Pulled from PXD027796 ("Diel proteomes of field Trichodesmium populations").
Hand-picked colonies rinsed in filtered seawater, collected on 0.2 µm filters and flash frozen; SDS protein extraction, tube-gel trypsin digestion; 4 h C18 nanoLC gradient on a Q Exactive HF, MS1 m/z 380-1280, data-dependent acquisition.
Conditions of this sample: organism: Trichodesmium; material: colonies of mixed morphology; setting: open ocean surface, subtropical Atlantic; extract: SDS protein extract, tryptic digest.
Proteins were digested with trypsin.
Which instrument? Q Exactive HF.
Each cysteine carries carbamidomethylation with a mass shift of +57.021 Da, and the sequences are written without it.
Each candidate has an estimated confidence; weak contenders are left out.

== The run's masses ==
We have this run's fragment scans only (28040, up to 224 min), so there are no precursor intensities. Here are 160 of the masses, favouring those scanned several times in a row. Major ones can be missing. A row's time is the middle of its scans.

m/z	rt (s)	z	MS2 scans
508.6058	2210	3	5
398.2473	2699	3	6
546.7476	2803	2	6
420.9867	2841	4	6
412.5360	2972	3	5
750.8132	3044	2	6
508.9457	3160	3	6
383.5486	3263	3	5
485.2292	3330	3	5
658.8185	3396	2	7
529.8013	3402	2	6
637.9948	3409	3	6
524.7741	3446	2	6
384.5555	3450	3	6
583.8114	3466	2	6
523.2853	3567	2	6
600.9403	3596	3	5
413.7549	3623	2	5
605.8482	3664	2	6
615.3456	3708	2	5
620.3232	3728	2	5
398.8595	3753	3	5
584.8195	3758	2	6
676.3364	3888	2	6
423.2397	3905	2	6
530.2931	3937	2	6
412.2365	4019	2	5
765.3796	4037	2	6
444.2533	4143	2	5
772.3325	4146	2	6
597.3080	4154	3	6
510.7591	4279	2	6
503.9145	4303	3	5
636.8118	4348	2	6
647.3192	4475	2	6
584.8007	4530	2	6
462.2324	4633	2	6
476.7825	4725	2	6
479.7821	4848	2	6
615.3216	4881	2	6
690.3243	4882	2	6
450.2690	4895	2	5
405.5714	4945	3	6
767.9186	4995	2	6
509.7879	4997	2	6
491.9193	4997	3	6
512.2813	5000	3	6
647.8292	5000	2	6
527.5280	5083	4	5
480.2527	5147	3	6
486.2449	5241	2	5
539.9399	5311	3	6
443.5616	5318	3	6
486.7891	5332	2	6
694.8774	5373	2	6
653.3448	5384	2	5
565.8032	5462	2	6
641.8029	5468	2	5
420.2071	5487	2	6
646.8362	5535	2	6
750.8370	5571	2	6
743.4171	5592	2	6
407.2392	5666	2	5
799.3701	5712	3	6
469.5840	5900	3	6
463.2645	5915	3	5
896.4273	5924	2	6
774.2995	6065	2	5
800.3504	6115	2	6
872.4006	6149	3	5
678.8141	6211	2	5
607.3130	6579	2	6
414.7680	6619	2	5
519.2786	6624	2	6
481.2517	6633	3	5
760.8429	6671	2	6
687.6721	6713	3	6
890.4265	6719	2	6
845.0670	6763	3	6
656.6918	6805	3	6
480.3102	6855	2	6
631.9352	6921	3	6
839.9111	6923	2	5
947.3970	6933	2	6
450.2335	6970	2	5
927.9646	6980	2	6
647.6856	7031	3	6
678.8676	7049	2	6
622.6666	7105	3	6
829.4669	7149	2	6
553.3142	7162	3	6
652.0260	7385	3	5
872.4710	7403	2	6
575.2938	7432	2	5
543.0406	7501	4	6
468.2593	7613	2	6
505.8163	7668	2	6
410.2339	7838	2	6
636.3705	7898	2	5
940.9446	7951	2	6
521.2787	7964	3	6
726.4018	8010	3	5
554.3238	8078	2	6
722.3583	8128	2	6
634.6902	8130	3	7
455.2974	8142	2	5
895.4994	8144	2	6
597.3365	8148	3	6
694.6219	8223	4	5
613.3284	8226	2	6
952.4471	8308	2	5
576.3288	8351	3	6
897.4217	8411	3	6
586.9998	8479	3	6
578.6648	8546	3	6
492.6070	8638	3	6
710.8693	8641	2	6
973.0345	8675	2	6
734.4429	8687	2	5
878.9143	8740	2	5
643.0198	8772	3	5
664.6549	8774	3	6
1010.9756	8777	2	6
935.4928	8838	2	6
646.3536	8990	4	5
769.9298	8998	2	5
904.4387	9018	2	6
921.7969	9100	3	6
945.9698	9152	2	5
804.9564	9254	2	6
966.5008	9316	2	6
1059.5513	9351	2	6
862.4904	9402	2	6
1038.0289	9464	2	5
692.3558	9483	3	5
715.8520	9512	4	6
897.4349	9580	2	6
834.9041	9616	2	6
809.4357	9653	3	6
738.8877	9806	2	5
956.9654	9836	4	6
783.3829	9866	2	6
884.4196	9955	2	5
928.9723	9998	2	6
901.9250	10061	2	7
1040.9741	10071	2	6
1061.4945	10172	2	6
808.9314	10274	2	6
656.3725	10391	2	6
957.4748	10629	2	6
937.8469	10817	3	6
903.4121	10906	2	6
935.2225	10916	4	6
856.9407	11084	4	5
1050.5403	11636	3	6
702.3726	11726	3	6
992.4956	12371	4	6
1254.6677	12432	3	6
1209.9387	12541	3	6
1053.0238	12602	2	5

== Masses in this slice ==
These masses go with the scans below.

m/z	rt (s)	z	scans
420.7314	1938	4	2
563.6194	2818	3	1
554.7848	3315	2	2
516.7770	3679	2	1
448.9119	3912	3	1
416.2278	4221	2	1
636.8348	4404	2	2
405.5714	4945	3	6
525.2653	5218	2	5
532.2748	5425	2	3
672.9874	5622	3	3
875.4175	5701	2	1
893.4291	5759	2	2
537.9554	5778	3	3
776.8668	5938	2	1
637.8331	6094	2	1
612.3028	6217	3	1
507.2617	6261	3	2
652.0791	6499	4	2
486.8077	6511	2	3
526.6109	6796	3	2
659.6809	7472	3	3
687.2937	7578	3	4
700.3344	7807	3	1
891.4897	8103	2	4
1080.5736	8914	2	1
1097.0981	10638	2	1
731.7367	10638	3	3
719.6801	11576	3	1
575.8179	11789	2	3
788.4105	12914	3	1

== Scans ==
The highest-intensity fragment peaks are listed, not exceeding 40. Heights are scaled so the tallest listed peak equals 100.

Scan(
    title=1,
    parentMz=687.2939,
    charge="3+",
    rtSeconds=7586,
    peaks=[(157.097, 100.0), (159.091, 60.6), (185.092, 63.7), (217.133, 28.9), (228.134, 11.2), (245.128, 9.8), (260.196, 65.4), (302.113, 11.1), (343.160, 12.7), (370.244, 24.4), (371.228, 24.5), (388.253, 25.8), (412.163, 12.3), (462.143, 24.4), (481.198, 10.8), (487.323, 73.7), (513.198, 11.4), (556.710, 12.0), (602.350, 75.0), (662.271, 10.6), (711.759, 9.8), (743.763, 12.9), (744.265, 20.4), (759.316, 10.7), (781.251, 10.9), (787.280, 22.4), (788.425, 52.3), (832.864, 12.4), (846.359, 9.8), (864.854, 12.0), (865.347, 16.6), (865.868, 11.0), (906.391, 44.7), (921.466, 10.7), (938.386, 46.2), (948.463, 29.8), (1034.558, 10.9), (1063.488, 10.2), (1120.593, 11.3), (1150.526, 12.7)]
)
Annotated peaks:
  260.196 y2
  388.253 y3
  487.323 y4
  602.350 y5
  788.425 y6
  948.463 y7
  1063.488 y8
  1150.526 y9
  864.854 y13++
  938.386 y14++
  185.092 b2
  556.710 b9++
  787.280 b12++
  370.244 y3-H2O
  371.228 y3-NH3
  832.864 y13-CH4SO++
  906.391 y14-CH4SO++
  846.359 b7-CH4SO
  157.097 a2
  217.133 PF-CO internal
  228.134 VQ internal
  245.128 PF internal
  302.113 WD internal
  343.160 DVQ internal
  462.143 DCW internal
  159.091 W immonium
Putative peptide: SPFCRM[+15.9949]DSDCWDVQLK (confidence 0.99)

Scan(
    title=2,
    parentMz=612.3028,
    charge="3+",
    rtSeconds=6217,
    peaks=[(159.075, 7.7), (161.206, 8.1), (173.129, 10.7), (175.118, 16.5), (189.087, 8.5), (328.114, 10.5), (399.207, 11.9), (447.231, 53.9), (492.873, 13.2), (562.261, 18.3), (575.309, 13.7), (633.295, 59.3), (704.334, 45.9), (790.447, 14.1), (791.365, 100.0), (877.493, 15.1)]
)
Annotated peaks: none made
Putative peptide: no reliable match

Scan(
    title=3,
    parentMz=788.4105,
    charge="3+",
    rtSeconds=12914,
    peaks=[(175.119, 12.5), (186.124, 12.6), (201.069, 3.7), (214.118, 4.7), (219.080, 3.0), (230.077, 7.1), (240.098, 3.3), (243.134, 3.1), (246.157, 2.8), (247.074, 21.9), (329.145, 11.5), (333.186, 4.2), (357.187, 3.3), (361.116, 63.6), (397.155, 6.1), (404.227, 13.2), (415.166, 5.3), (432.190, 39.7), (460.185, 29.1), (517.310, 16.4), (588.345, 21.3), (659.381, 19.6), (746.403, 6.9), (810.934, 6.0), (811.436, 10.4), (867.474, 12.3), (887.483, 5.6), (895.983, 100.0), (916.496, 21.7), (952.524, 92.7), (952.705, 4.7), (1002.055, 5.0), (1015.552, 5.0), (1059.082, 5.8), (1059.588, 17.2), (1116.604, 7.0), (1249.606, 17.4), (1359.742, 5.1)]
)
Annotated peaks:
  175.119 y1
  246.157 y2
  333.186 y3
  404.227 y4
  517.310 y5
  588.345 y6
  659.381 y7
  916.496 y9
  1015.552 y10
  746.403 y14++
  810.934 y15++
  867.474 y16++
  895.983 y17++
  952.524 y18++
  1002.055 y19++
  1059.082 y20++
  1116.604 y21++
  247.074 b2
  361.116 b3
  460.185 b4
  1249.606 b11
  887.483 y17-NH3++
  219.080 a2
  432.190 a4
  186.124 NV-CO internal
  214.118 NV internal
  230.077 DN internal
  243.134 LE internal
  329.145 DNV internal
  811.436 y15++ 13C
Putative peptide: MDNVIGLEIIEVVEQAAIASAR and a sodium ion in place of a proton (+21.982 Da), position not fixed by the fragments (confidence 0.90)

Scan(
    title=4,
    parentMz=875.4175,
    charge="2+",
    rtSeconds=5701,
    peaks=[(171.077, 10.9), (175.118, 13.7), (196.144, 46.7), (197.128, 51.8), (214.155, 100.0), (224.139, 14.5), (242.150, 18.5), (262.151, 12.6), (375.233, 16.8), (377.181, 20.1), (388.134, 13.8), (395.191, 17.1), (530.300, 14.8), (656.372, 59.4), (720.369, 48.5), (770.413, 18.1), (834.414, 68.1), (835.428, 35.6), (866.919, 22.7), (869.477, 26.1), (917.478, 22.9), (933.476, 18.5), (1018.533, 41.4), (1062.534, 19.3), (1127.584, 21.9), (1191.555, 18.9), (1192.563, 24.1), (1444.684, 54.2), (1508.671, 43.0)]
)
Annotated peaks:
  175.118 y1
  720.369 y6
  834.414 y7
  933.476 y8
  1062.534 y9
  1191.555 y10
  1508.671 y13
  242.150 b2
  224.139 b2-H2O
  214.155 a2
  866.919 precursor-NH3++
  388.134 EEE internal
  1192.563 y10 13C
Putative peptide: QISTEEEVNPM[+31.9898]TLAR (confidence 0.85); else none of these (confidence 0.15)

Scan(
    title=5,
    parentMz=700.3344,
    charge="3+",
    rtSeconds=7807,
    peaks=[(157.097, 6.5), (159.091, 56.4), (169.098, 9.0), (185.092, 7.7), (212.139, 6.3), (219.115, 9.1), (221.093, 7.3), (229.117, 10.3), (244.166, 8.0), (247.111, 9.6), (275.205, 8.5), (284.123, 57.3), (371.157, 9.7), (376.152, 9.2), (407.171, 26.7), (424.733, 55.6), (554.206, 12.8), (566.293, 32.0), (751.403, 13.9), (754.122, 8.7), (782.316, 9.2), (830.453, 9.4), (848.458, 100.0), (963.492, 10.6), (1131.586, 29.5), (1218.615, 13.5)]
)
Annotated peaks:
  275.205 y2
  751.403 y6
  848.458 y7
  424.733 y7++
  963.492 y8
  1131.586 y10
  566.293 y10++
  1218.615 y11
  221.093 b2
  407.171 b3
  554.206 b4
  782.316 b6
  830.453 y7-H2O
  157.097 SP-CO internal
  169.098 PA internal
  185.092 SP internal
  219.115 M[+15.9949]V-CO internal
  229.117 VE internal
  247.111 M[+15.9949]V internal
  284.123 PAD internal
  371.157 SPAD internal
  376.152 M[+15.9949]VE internal
  159.091 W immonium
Putative peptide: YGWM[+15.9949]VEVSPADPSFQNKK (confidence 0.99)

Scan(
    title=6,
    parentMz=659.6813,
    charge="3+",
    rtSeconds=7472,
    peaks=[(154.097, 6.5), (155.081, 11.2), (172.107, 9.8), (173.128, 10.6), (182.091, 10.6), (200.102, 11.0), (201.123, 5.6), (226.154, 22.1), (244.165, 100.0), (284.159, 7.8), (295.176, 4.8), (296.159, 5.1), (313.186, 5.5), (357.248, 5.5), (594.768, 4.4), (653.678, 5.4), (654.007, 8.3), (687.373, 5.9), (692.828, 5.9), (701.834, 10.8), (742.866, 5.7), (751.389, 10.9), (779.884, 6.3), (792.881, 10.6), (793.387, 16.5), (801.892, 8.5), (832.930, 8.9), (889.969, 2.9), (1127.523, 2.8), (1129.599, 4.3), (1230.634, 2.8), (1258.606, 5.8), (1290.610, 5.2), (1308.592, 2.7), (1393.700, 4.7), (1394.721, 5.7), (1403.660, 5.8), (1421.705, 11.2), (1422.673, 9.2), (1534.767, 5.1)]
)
Annotated peaks: none made
Putative peptide: unidentified

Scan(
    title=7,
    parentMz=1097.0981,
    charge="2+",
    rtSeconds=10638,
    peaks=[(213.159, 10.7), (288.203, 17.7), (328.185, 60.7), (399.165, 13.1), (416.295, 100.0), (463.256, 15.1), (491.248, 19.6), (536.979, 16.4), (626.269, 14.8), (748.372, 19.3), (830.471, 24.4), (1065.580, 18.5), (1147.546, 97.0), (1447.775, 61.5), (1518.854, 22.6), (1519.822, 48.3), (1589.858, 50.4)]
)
Annotated peaks:
  416.295 y3
  830.471 y7
  1447.775 y12
  1589.858 y14
  213.159 b2
  328.185 b3
  491.248 b4
  463.256 a4
Putative peptide: IVDYLAAEFNKVEGIDLRK (confidence 0.90)

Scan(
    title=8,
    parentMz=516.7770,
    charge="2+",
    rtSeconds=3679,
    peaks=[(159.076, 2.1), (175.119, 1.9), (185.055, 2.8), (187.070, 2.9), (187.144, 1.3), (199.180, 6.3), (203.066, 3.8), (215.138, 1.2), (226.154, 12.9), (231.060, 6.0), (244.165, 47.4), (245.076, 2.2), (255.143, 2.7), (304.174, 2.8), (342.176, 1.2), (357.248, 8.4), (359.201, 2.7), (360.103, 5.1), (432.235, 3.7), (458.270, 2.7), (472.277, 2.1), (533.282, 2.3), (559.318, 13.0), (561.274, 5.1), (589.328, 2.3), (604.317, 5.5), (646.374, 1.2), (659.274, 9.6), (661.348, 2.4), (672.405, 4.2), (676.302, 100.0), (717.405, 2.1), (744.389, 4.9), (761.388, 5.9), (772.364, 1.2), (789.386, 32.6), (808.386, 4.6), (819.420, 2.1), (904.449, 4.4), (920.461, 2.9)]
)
Annotated peaks:
  244.165 y2
  357.248 y3
  472.277 y4
  304.174 b2
  432.235 b3
  561.274 b4
  676.302 b5
  789.386 b6
  226.154 y2-H2O
  659.274 b5-NH3
  772.364 b6-NH3
  533.282 a4
  761.388 a6
  245.076 Q[+0.9840]D internal
Putative peptide: RFQQ[+0.9840]DLPK (confidence 0.95); else RFQ[+0.9840]QDLPK (confidence 0.05)
The doubt is over which residue is modified.

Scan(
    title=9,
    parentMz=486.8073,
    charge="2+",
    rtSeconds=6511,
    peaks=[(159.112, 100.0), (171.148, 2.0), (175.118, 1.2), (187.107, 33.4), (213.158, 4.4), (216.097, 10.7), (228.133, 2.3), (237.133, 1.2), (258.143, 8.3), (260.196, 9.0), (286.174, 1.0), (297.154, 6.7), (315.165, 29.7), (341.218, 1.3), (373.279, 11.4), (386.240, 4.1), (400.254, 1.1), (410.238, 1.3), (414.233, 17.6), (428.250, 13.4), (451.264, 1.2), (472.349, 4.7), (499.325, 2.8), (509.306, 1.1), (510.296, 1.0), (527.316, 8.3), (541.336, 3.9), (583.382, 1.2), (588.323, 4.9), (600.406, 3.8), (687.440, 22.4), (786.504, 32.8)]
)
Annotated peaks:
  260.196 y2
  373.279 y3
  472.349 y4
  600.406 y5
  687.440 y6
  786.504 y7
  187.107 b2
  286.174 b3
  583.382 y5-NH3
  159.112 a2
  213.158 VI internal
  216.097 SQ internal
  228.133 QV internal
  297.154 VSQ-H2O internal
  315.165 VSQ internal
  341.218 QVI internal
  414.233 VVSQ internal
  428.250 SQVI internal
Putative peptide: SVVSQVILK (confidence 0.99)

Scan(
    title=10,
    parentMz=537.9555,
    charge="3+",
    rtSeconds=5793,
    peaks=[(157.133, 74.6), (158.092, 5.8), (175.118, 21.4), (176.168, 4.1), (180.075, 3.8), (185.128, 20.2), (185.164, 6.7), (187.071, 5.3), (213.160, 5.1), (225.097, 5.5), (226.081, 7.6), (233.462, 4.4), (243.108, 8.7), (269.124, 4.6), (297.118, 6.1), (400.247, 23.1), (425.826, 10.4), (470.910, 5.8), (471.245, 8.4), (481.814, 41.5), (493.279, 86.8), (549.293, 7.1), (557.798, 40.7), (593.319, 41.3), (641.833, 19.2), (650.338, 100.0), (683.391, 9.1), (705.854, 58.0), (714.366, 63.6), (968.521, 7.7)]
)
Annotated peaks:
  175.118 y1
  400.247 y7++
  493.279 y9++
  557.798 y10++
  593.319 y11++
  650.338 y12++
  714.366 y13++
  185.128 b2
  158.092 y1-NH3
  683.391 y6-NH3
  968.521 y9-NH3
  549.293 y10-NH3++
  641.833 y12-NH3++
  705.854 y13-NH3++
  157.133 a2
  187.071 EG internal
  243.108 QN internal
Putative peptide: ALQNAEGEVAALNRR (confidence 0.99)

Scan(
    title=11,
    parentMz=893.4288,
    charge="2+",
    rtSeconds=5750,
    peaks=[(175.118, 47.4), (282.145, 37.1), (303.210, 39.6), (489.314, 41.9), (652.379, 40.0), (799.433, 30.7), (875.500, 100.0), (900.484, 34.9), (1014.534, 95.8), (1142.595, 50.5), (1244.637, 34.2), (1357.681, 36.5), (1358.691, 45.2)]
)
Annotated peaks:
  175.118 y1
  303.210 y2
  489.314 y4
  652.379 y5
  799.433 y6
  900.484 y7
  1014.534 y8
  1142.595 y9
  1357.681 y11
  282.145 b3
  1358.691 y11 13C
Putative peptide: [-17.0265]-QAVM[+15.9949]NTQNTFYSVKR (confidence 0.99)

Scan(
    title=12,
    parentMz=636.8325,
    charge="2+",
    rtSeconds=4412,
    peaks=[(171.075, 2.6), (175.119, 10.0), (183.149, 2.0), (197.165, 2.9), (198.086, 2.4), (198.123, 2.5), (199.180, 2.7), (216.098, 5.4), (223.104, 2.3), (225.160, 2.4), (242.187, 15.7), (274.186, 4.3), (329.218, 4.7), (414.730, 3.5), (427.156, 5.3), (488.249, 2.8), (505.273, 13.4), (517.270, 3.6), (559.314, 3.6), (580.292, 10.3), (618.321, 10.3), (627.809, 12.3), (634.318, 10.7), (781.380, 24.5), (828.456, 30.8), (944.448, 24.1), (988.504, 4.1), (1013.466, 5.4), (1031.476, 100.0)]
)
Annotated peaks:
  175.119 y1
  505.273 y5
  634.318 y6
  781.380 y7
  944.448 y8
  1031.476 y9
  580.292 y10++
  242.187 b2
  329.218 b3
  488.249 y5-NH3
  1013.466 y9-H2O
  225.160 b2-NH3
Putative peptide: LKSYFETGTAR (confidence 0.99)

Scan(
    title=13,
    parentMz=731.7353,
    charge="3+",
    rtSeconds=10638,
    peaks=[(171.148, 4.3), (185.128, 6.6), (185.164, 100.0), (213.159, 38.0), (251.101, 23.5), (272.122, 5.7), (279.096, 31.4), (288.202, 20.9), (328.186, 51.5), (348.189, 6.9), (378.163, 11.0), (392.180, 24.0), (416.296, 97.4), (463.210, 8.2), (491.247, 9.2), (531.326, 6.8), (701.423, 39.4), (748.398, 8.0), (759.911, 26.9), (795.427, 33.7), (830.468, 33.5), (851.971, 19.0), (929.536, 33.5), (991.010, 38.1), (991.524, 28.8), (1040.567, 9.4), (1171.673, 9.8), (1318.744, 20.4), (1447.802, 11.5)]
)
The same neutral mass as scan 7, at another charge and at about the same time. Shared peaks include that scan's b2, b3, b4, y3, y7 and y12.
Annotated peaks:
  416.296 y3
  531.326 y4
  701.423 y6
  830.468 y7
  929.536 y8
  1171.673 y10
  1318.744 y11
  1447.802 y12
  759.911 y13++
  795.427 y14++
  851.971 y15++
  991.010 y17++
  1040.567 y18++
  213.159 b2
  328.186 b3
  491.247 b4
  185.164 a2
  185.128 LA internal
  251.101 DY-CO internal
  272.122 AAE internal
  279.096 DY internal
  348.189 YLA internal
  378.163 VDY internal
  392.180 DYL internal
Putative peptide: IVDYLAAEFNKVEGIDLRK (confidence 0.99)

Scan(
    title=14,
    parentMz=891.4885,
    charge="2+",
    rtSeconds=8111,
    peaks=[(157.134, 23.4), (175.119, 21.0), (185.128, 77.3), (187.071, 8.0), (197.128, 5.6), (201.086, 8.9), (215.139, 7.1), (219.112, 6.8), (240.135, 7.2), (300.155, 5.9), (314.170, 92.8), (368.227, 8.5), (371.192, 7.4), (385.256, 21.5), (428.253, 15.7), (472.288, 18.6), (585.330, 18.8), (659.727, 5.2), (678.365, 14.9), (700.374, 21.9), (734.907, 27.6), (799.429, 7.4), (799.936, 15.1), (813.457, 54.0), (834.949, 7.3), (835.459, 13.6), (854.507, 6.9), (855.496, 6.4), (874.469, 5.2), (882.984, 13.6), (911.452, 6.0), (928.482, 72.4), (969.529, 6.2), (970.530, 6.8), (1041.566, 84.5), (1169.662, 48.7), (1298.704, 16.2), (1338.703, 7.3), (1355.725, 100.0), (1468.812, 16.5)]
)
Annotated peaks: none made
Putative peptide: unknown

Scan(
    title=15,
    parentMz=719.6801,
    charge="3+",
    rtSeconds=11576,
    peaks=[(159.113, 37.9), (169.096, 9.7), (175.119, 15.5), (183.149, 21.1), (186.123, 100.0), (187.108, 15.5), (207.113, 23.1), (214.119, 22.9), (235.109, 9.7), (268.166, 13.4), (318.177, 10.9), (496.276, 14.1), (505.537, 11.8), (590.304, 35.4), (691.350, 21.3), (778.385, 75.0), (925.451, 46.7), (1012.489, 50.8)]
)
Annotated peaks: none made
Putative peptide: not identified

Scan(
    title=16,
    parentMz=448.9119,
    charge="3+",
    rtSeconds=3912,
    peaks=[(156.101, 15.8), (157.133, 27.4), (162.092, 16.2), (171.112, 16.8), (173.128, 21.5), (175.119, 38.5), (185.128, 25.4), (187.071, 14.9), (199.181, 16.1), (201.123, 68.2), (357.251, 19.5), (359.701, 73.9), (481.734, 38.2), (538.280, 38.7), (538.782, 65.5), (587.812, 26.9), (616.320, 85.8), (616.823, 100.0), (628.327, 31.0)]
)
Annotated peaks:
  175.119 y1
  359.701 y6++
  481.734 y8++
  538.280 y9++
  587.812 y10++
  616.320 y11++
  171.112 b2
  616.823 y11++ 13C
Putative peptide: LGVIEDSANR[+14.0157]TR (confidence 0.70); else LGVIEDSANRTR[+14.0157] (confidence 0.05); else none of these (confidence 0.25)
The doubt is over which residue is modified.

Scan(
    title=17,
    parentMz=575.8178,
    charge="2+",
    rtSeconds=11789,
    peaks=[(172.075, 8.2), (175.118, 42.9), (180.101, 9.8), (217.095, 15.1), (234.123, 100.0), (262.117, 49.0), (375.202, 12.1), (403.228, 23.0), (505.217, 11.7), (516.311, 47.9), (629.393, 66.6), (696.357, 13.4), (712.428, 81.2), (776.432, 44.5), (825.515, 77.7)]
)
Annotated peaks: none made
Putative peptide: no peptide assigned

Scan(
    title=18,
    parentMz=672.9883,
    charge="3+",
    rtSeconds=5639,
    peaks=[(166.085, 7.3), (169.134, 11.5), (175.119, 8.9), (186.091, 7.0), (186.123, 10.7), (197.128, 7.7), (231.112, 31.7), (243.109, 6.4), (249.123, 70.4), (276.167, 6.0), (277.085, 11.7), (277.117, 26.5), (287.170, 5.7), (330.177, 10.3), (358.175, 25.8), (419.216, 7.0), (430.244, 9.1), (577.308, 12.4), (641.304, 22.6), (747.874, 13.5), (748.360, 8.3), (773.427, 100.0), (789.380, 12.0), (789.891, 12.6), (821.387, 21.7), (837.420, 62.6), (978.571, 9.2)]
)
Annotated peaks:
  175.119 y1
  641.304 y5
  837.420 y7
  419.216 y7++
  747.874 y13++
  821.387 y14++
  277.117 b2
  577.308 y5-CH4SO
  773.427 y7-CH4SO
  358.175 b3-H2O
  249.123 a2
  169.134 PV-CO internal
  186.123 GK internal
  197.128 PV internal
  243.109 NQ internal
  277.085 M[+15.9949]E internal
  287.170 TGK internal
Putative peptide: EFVM[+15.9949]ENQTGKPVFTAM[+15.9949]R (confidence 0.40); else none of these (confidence 0.60)

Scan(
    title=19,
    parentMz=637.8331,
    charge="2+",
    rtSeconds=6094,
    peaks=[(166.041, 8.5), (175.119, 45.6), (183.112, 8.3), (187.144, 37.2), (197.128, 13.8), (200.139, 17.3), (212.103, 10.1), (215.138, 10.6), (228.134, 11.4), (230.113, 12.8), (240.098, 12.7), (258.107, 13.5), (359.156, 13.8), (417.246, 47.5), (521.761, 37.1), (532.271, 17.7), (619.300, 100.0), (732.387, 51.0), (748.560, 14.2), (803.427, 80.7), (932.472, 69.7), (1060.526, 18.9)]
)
Annotated peaks: none made
Putative peptide: not identified

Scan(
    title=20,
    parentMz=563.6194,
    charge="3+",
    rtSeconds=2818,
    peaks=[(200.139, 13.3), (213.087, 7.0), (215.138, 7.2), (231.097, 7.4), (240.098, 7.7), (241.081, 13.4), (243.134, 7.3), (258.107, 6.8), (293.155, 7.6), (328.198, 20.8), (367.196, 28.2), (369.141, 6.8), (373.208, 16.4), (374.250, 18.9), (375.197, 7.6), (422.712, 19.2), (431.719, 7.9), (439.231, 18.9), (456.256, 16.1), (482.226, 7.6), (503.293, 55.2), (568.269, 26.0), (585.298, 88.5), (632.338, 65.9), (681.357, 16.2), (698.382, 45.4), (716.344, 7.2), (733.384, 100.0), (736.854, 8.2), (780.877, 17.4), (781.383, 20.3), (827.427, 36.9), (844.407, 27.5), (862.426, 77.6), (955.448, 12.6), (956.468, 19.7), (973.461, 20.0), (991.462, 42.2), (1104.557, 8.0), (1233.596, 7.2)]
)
Annotated peaks:
  733.384 y6
  367.196 y6++
  862.426 y7
  431.719 y7++
  991.462 y8
  1104.557 y9
  1233.596 y10
  780.877 y13++
  200.139 b2
  328.198 b3
  456.256 b4
  585.298 b5
  293.155 b5++
  698.382 b6
  827.427 b7
  956.468 b8
  422.712 y7-H2O++
  973.461 y8-H2O
  439.231 b4-NH3
  568.269 b5-NH3
  681.357 b6-NH3
  215.138 EL-CO internal
  240.098 QE-H2O internal
  243.134 EL internal
  258.107 QE internal
  781.383 y13++ 13C
Putative peptide: KAQQELEEAED[+14.0157]RTK (confidence 0.35); else KAQQELEEAE[+14.0157]DRTK (confidence 0.30); else KAQQELEEAEDR[+14.0157]TK (confidence 0.25); else none of these (confidence 0.10)
The doubt is over which residue is modified.

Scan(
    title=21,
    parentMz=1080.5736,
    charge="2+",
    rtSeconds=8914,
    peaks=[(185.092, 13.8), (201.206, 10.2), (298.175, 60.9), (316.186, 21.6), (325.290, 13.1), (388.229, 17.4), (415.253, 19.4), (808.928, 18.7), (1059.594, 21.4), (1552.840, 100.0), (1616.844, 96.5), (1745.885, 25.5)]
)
Annotated peaks:
  388.229 y4
  1059.594 y11
  1616.844 y17
  808.928 y17++
  1745.885 y18
  316.186 b3
  415.253 b4
  1552.840 y17-CH4SO
  185.092 b2-H2O
  298.175 b3-H2O
Putative peptide: TTLVEPTSGNTGIALAM[+15.9949]VAAAR (confidence 0.60); else none of these (confidence 0.40)

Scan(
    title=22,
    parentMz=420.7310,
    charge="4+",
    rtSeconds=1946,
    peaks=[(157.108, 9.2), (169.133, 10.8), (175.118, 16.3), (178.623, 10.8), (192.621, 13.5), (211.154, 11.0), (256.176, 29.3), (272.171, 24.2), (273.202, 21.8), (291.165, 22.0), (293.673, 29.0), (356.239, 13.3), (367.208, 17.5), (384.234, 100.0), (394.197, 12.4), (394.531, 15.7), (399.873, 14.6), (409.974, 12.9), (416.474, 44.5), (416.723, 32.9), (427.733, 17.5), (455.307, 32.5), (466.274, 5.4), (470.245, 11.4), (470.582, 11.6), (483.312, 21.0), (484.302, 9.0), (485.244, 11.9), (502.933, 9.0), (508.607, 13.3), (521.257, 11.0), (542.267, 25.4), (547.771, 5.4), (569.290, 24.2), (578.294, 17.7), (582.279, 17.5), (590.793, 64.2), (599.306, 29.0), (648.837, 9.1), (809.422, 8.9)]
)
Annotated peaks:
  175.118 y1
  272.171 y2
  293.673 y5++
  291.165 y7+++
  599.306 y10++
  399.873 y10+++
  648.837 y11++
  508.607 y13+++
  256.176 b2
  384.234 b3
  192.621 b3++
  809.422 b7
  157.108 y1-H2O
  427.733 y7-NH3++
  485.244 y8-NH3++
  542.267 y9-NH3++
  590.793 y10-NH3++
  367.208 b3-NH3
  466.274 b4-NH3
  356.239 a3
  416.474 precursor-NH3++++
  416.723 precursor-NH3++++ 13C
Putative peptide: RVQVPNDRETGRPR (confidence 0.99)

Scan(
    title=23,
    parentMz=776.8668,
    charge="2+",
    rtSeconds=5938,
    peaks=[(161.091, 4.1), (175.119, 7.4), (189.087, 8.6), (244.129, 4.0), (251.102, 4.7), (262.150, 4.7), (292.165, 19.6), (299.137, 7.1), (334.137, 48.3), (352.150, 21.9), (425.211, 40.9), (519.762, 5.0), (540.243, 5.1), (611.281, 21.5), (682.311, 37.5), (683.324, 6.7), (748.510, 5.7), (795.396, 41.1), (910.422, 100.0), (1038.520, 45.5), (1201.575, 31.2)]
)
Annotated peaks:
  175.119 y1
  262.150 y2
  425.211 y3
  540.243 y4
  611.281 y5
  682.311 y6
  795.396 y7
  910.422 y8
  1038.520 y9
  519.762 y9++
  1201.575 y10
  189.087 b2
  352.150 b3
  334.137 b3-H2O
  161.091 a2
  244.129 KD internal
  251.102 SY internal
  292.165 YK internal
Putative peptide: TSYYKDLAADYSR (confidence 0.99)

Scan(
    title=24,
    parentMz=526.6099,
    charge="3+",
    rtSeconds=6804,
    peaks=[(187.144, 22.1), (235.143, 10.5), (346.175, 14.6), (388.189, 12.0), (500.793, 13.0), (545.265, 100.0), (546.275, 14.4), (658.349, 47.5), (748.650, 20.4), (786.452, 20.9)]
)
Annotated peaks:
  545.265 y5
  658.349 y6
  786.452 y7
  500.793 y9++
Putative peptide: EGEYVTIKLPSGER (confidence 0.90)

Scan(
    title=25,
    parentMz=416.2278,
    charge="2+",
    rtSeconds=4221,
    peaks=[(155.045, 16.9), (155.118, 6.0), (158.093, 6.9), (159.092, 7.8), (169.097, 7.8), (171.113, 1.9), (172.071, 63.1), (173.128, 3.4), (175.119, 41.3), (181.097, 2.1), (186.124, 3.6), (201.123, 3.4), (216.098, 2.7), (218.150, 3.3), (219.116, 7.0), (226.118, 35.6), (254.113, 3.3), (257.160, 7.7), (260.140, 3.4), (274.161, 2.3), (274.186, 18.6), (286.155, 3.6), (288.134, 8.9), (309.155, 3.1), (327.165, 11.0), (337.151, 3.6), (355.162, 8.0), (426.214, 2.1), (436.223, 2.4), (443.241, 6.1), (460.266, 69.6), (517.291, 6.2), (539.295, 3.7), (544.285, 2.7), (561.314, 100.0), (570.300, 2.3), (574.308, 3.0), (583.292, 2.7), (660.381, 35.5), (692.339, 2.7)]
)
Annotated peaks:
  175.119 y1
  274.186 y2
  460.266 y3
  561.314 y4
  660.381 y5
  172.071 b2
  158.093 y1-NH3
  257.160 y2-NH3
  443.241 y3-NH3
  544.285 y4-NH3
  155.045 b2-NH3
  254.113 b3-NH3
  355.162 b4-NH3
  173.128 VT-CO internal
  201.123 VT internal
  260.140 TW-CO internal
  286.155 WV internal
  288.134 TW internal
  159.092 W immonium
Putative peptide: GNVTWVR (confidence 0.99)

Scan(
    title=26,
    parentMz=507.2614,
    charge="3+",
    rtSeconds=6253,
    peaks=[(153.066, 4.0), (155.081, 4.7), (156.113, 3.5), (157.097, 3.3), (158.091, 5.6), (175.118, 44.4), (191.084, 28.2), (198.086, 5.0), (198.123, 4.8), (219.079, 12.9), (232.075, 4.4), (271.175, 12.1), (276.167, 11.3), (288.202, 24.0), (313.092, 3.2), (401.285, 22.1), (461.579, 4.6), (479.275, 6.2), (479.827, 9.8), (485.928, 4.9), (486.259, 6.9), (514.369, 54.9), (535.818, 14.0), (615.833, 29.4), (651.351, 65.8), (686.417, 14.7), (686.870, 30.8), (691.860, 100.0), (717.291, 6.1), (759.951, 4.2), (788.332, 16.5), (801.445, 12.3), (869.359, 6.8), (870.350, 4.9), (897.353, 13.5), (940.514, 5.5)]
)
Annotated peaks:
  175.118 y1
  288.202 y2
  401.285 y3
  514.369 y4
  686.417 y6
  801.445 y7
  479.275 y8++
  535.818 y9++
  615.833 y10++
  651.351 y11++
  686.870 y12++
  219.079 b2
  158.091 y1-NH3
  271.175 y2-NH3
  940.514 y8-NH3
  155.081 b2-CH4SO
  191.084 a2
  485.928 precursor-CH4SO+++
  232.075 AC internal
  486.259 precursor-CH4SO+++ 13C
Putative peptide: M[+15.9949]AACLRDGDIILR (confidence 0.99)

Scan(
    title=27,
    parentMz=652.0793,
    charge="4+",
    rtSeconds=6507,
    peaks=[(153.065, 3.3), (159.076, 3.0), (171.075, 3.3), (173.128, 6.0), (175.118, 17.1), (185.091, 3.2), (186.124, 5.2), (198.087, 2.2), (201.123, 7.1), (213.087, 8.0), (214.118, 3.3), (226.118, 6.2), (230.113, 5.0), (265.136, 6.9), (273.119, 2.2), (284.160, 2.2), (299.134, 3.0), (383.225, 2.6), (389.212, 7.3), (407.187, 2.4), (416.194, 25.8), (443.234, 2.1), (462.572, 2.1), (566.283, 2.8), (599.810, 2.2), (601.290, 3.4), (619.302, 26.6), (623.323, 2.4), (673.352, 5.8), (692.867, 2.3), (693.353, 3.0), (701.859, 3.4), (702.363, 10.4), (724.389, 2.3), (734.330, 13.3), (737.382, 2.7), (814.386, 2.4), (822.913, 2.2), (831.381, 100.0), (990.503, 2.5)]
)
Annotated peaks:
  175.118 y1
  389.212 y3
  619.302 y5
  734.330 y6
  831.381 y7
  416.194 y7++
  623.323 y24++++
  230.113 b5++
  566.283 b11++
  673.352 b13++
  701.859 b14++
  737.382 b15++
  273.119 y2-NH3
  601.290 y5-H2O
  407.187 y7-H2O++
  226.118 b2-H2O
  693.353 b14-NH3++
  822.913 b17-NH3++
  159.076 GT internal
  173.128 SI-CO internal
  185.091 PD-CO internal
  186.124 KG internal
  201.123 SI internal
  213.087 PD internal
Putative peptide: DKGTGKEQSISITGASTLPDTEVDR (confidence 0.90)

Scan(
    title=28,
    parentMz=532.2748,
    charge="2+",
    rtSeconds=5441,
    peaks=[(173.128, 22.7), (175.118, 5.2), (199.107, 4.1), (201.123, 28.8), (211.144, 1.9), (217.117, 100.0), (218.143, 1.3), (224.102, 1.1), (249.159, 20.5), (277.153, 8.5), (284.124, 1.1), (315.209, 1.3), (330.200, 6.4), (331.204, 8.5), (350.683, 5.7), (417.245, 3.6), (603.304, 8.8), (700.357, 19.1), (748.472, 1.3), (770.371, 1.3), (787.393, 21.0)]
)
Annotated peaks: none made
Putative peptide: not identified

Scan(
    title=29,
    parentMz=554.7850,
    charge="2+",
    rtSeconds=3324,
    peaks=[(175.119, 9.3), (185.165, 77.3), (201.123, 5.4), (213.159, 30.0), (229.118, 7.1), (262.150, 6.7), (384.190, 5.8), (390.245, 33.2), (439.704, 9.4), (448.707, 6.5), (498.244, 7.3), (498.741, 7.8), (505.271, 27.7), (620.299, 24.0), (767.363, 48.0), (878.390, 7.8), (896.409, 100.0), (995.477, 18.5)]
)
Annotated peaks:
  175.119 y1
  262.150 y2
  390.245 y3
  505.271 y4
  620.299 y5
  767.363 y6
  384.190 y6++
  896.409 y7
  448.707 y7++
  995.477 y8
  498.244 y8++
  213.159 b2
  878.390 y7-H2O
  439.704 y7-H2O++
  185.165 a2
  201.123 VE-CO internal
  229.118 VE internal
Putative peptide: IVEFDDKSR (confidence 0.99)

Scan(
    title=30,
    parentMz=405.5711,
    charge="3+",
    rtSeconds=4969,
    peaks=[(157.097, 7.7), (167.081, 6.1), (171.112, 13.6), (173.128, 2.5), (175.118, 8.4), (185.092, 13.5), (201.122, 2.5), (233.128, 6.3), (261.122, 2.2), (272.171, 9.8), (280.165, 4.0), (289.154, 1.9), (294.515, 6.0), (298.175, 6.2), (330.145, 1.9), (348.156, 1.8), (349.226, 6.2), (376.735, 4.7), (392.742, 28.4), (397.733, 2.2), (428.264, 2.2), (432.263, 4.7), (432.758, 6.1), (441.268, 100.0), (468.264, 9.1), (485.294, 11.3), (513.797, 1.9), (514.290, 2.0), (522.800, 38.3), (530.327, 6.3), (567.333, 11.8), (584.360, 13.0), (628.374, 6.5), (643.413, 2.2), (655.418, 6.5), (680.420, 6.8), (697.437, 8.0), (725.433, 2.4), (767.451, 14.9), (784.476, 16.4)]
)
Annotated peaks:
  175.118 y1
  272.171 y2
  485.294 y4
  584.360 y5
  349.226 y6++
  784.476 y7
  392.742 y7++
  441.268 y8++
  294.515 y8+++
  468.264 y4-NH3
  567.333 y5-NH3
  680.420 y6-NH3
  767.451 y7-NH3
  432.263 y8-H2O++
  432.758 y8-NH3++
  157.097 VG internal
  167.081 PS-H2O internal
  173.128 SI-CO internal
  185.092 PS internal
  201.122 SI internal
  280.165 PSI-H2O internal
  298.175 PSI internal
Putative peptide: SVFPSIVGRPR (confidence 0.99)

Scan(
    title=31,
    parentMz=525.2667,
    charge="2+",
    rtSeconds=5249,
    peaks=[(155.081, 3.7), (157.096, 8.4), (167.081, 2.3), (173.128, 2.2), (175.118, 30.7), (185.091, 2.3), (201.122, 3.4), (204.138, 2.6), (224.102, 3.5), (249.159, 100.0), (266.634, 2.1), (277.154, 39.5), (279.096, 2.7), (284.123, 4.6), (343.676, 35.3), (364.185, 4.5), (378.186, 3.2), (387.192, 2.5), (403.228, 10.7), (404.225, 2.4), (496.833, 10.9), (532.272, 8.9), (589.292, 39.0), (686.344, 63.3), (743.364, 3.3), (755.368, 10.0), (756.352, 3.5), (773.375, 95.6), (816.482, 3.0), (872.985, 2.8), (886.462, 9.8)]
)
Annotated peaks:
  175.118 y1
  403.228 y3
  532.272 y4
  589.292 y5
  686.344 y6
  343.676 y6++
  773.375 y7
  387.192 y7++
  886.462 y8
  277.154 b2
  364.185 b3
  755.368 y7-H2O
  756.352 y7-NH3
  378.186 y7-H2O++
  249.159 a2
  155.081 PG internal
  157.096 SP-CO internal
  167.081 SP-H2O internal
  173.128 LS-CO internal
  185.091 SP internal
  201.122 LS internal
  284.123 PGE internal
Putative peptide: YLSPGELDR (confidence 0.99)

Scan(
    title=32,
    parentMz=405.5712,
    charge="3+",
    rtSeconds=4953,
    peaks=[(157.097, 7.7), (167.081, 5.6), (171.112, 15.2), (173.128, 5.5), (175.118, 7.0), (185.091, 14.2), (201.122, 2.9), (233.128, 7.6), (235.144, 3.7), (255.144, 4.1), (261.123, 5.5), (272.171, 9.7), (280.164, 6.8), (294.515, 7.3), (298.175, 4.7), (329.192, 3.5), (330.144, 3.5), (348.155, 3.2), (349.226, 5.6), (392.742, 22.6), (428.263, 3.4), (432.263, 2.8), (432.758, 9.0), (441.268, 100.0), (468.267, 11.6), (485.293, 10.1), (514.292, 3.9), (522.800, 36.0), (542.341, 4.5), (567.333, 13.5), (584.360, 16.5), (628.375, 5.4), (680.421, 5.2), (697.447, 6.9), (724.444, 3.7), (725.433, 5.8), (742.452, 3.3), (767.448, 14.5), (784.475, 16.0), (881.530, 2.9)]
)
Same precursor as scan 30 and at about the same time. Recurring here: scan 30's y2, y4, y5, y6++, y7, y7++, y8++ and y8+++.
Annotated peaks:
  175.118 y1
  272.171 y2
  485.293 y4
  584.360 y5
  697.447 y6
  349.226 y6++
  784.475 y7
  392.742 y7++
  881.530 y8
  441.268 y8++
  294.515 y8+++
  255.144 y2-NH3
  468.267 y4-NH3
  567.333 y5-NH3
  680.421 y6-NH3
  767.448 y7-NH3
  432.263 y8-H2O++
  432.758 y8-NH3++
  157.097 VG internal
  167.081 PS-H2O internal
  173.128 SI-CO internal
  185.091 PS internal
  201.122 SI internal
  280.164 PSI-H2O internal
  298.175 PSI internal
Putative peptide: SVFPSIVGRPR (confidence 0.99)

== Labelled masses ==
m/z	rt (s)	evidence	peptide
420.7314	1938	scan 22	RVQVPNDRETGRPR
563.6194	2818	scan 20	KAQQELEEAED[+14.0157]RTK (site uncertain)
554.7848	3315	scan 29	IVEFDDKSR
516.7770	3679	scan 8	RFQQ[+0.9840]DLPK (site uncertain)
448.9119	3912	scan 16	LGVIEDSANR[+14.0157]TR (uncertain)
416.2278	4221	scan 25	GNVTWVR
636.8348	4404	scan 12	LKSYFETGTAR
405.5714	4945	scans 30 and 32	SVFPSIVGRPR
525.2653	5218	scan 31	YLSPGELDR
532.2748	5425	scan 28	unassigned
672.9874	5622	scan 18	EFVM[+15.9949]ENQTGKPVFTAM[+15.9949]R (only a guess)
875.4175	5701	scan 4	QISTEEEVNPM[+31.9898]TLAR
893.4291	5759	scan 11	[-17.0265]-QAVM[+15.9949]NTQNTFYSVKR
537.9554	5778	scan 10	ALQNAEGEVAALNRR
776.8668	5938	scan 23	TSYYKDLAADYSR
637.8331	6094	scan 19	unassigned
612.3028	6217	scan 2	unassigned
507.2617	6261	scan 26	M[+15.9949]AACLRDGDIILR
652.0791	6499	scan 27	DKGTGKEQSISITGASTLPDTEVDR
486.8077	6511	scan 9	SVVSQVILK
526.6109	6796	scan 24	EGEYVTIKLPSGER
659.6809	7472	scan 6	unassigned
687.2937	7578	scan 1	SPFCRM[+15.9949]DSDCWDVQLK
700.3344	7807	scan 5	YGWM[+15.9949]VEVSPADPSFQNKK
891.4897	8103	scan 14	unassigned
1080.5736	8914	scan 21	TTLVEPTSGNTGIALAM[+15.9949]VAAAR (uncertain)
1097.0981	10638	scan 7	IVDYLAAEFNKVEGIDLRK
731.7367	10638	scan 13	IVDYLAAEFNKVEGIDLRK
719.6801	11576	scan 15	unassigned
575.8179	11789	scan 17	unassigned
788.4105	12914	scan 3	MDNVIGLEIIEVVEQAAIASAR, carrying a sodium ion in place of a proton (+21.982 Da) at an undetermined site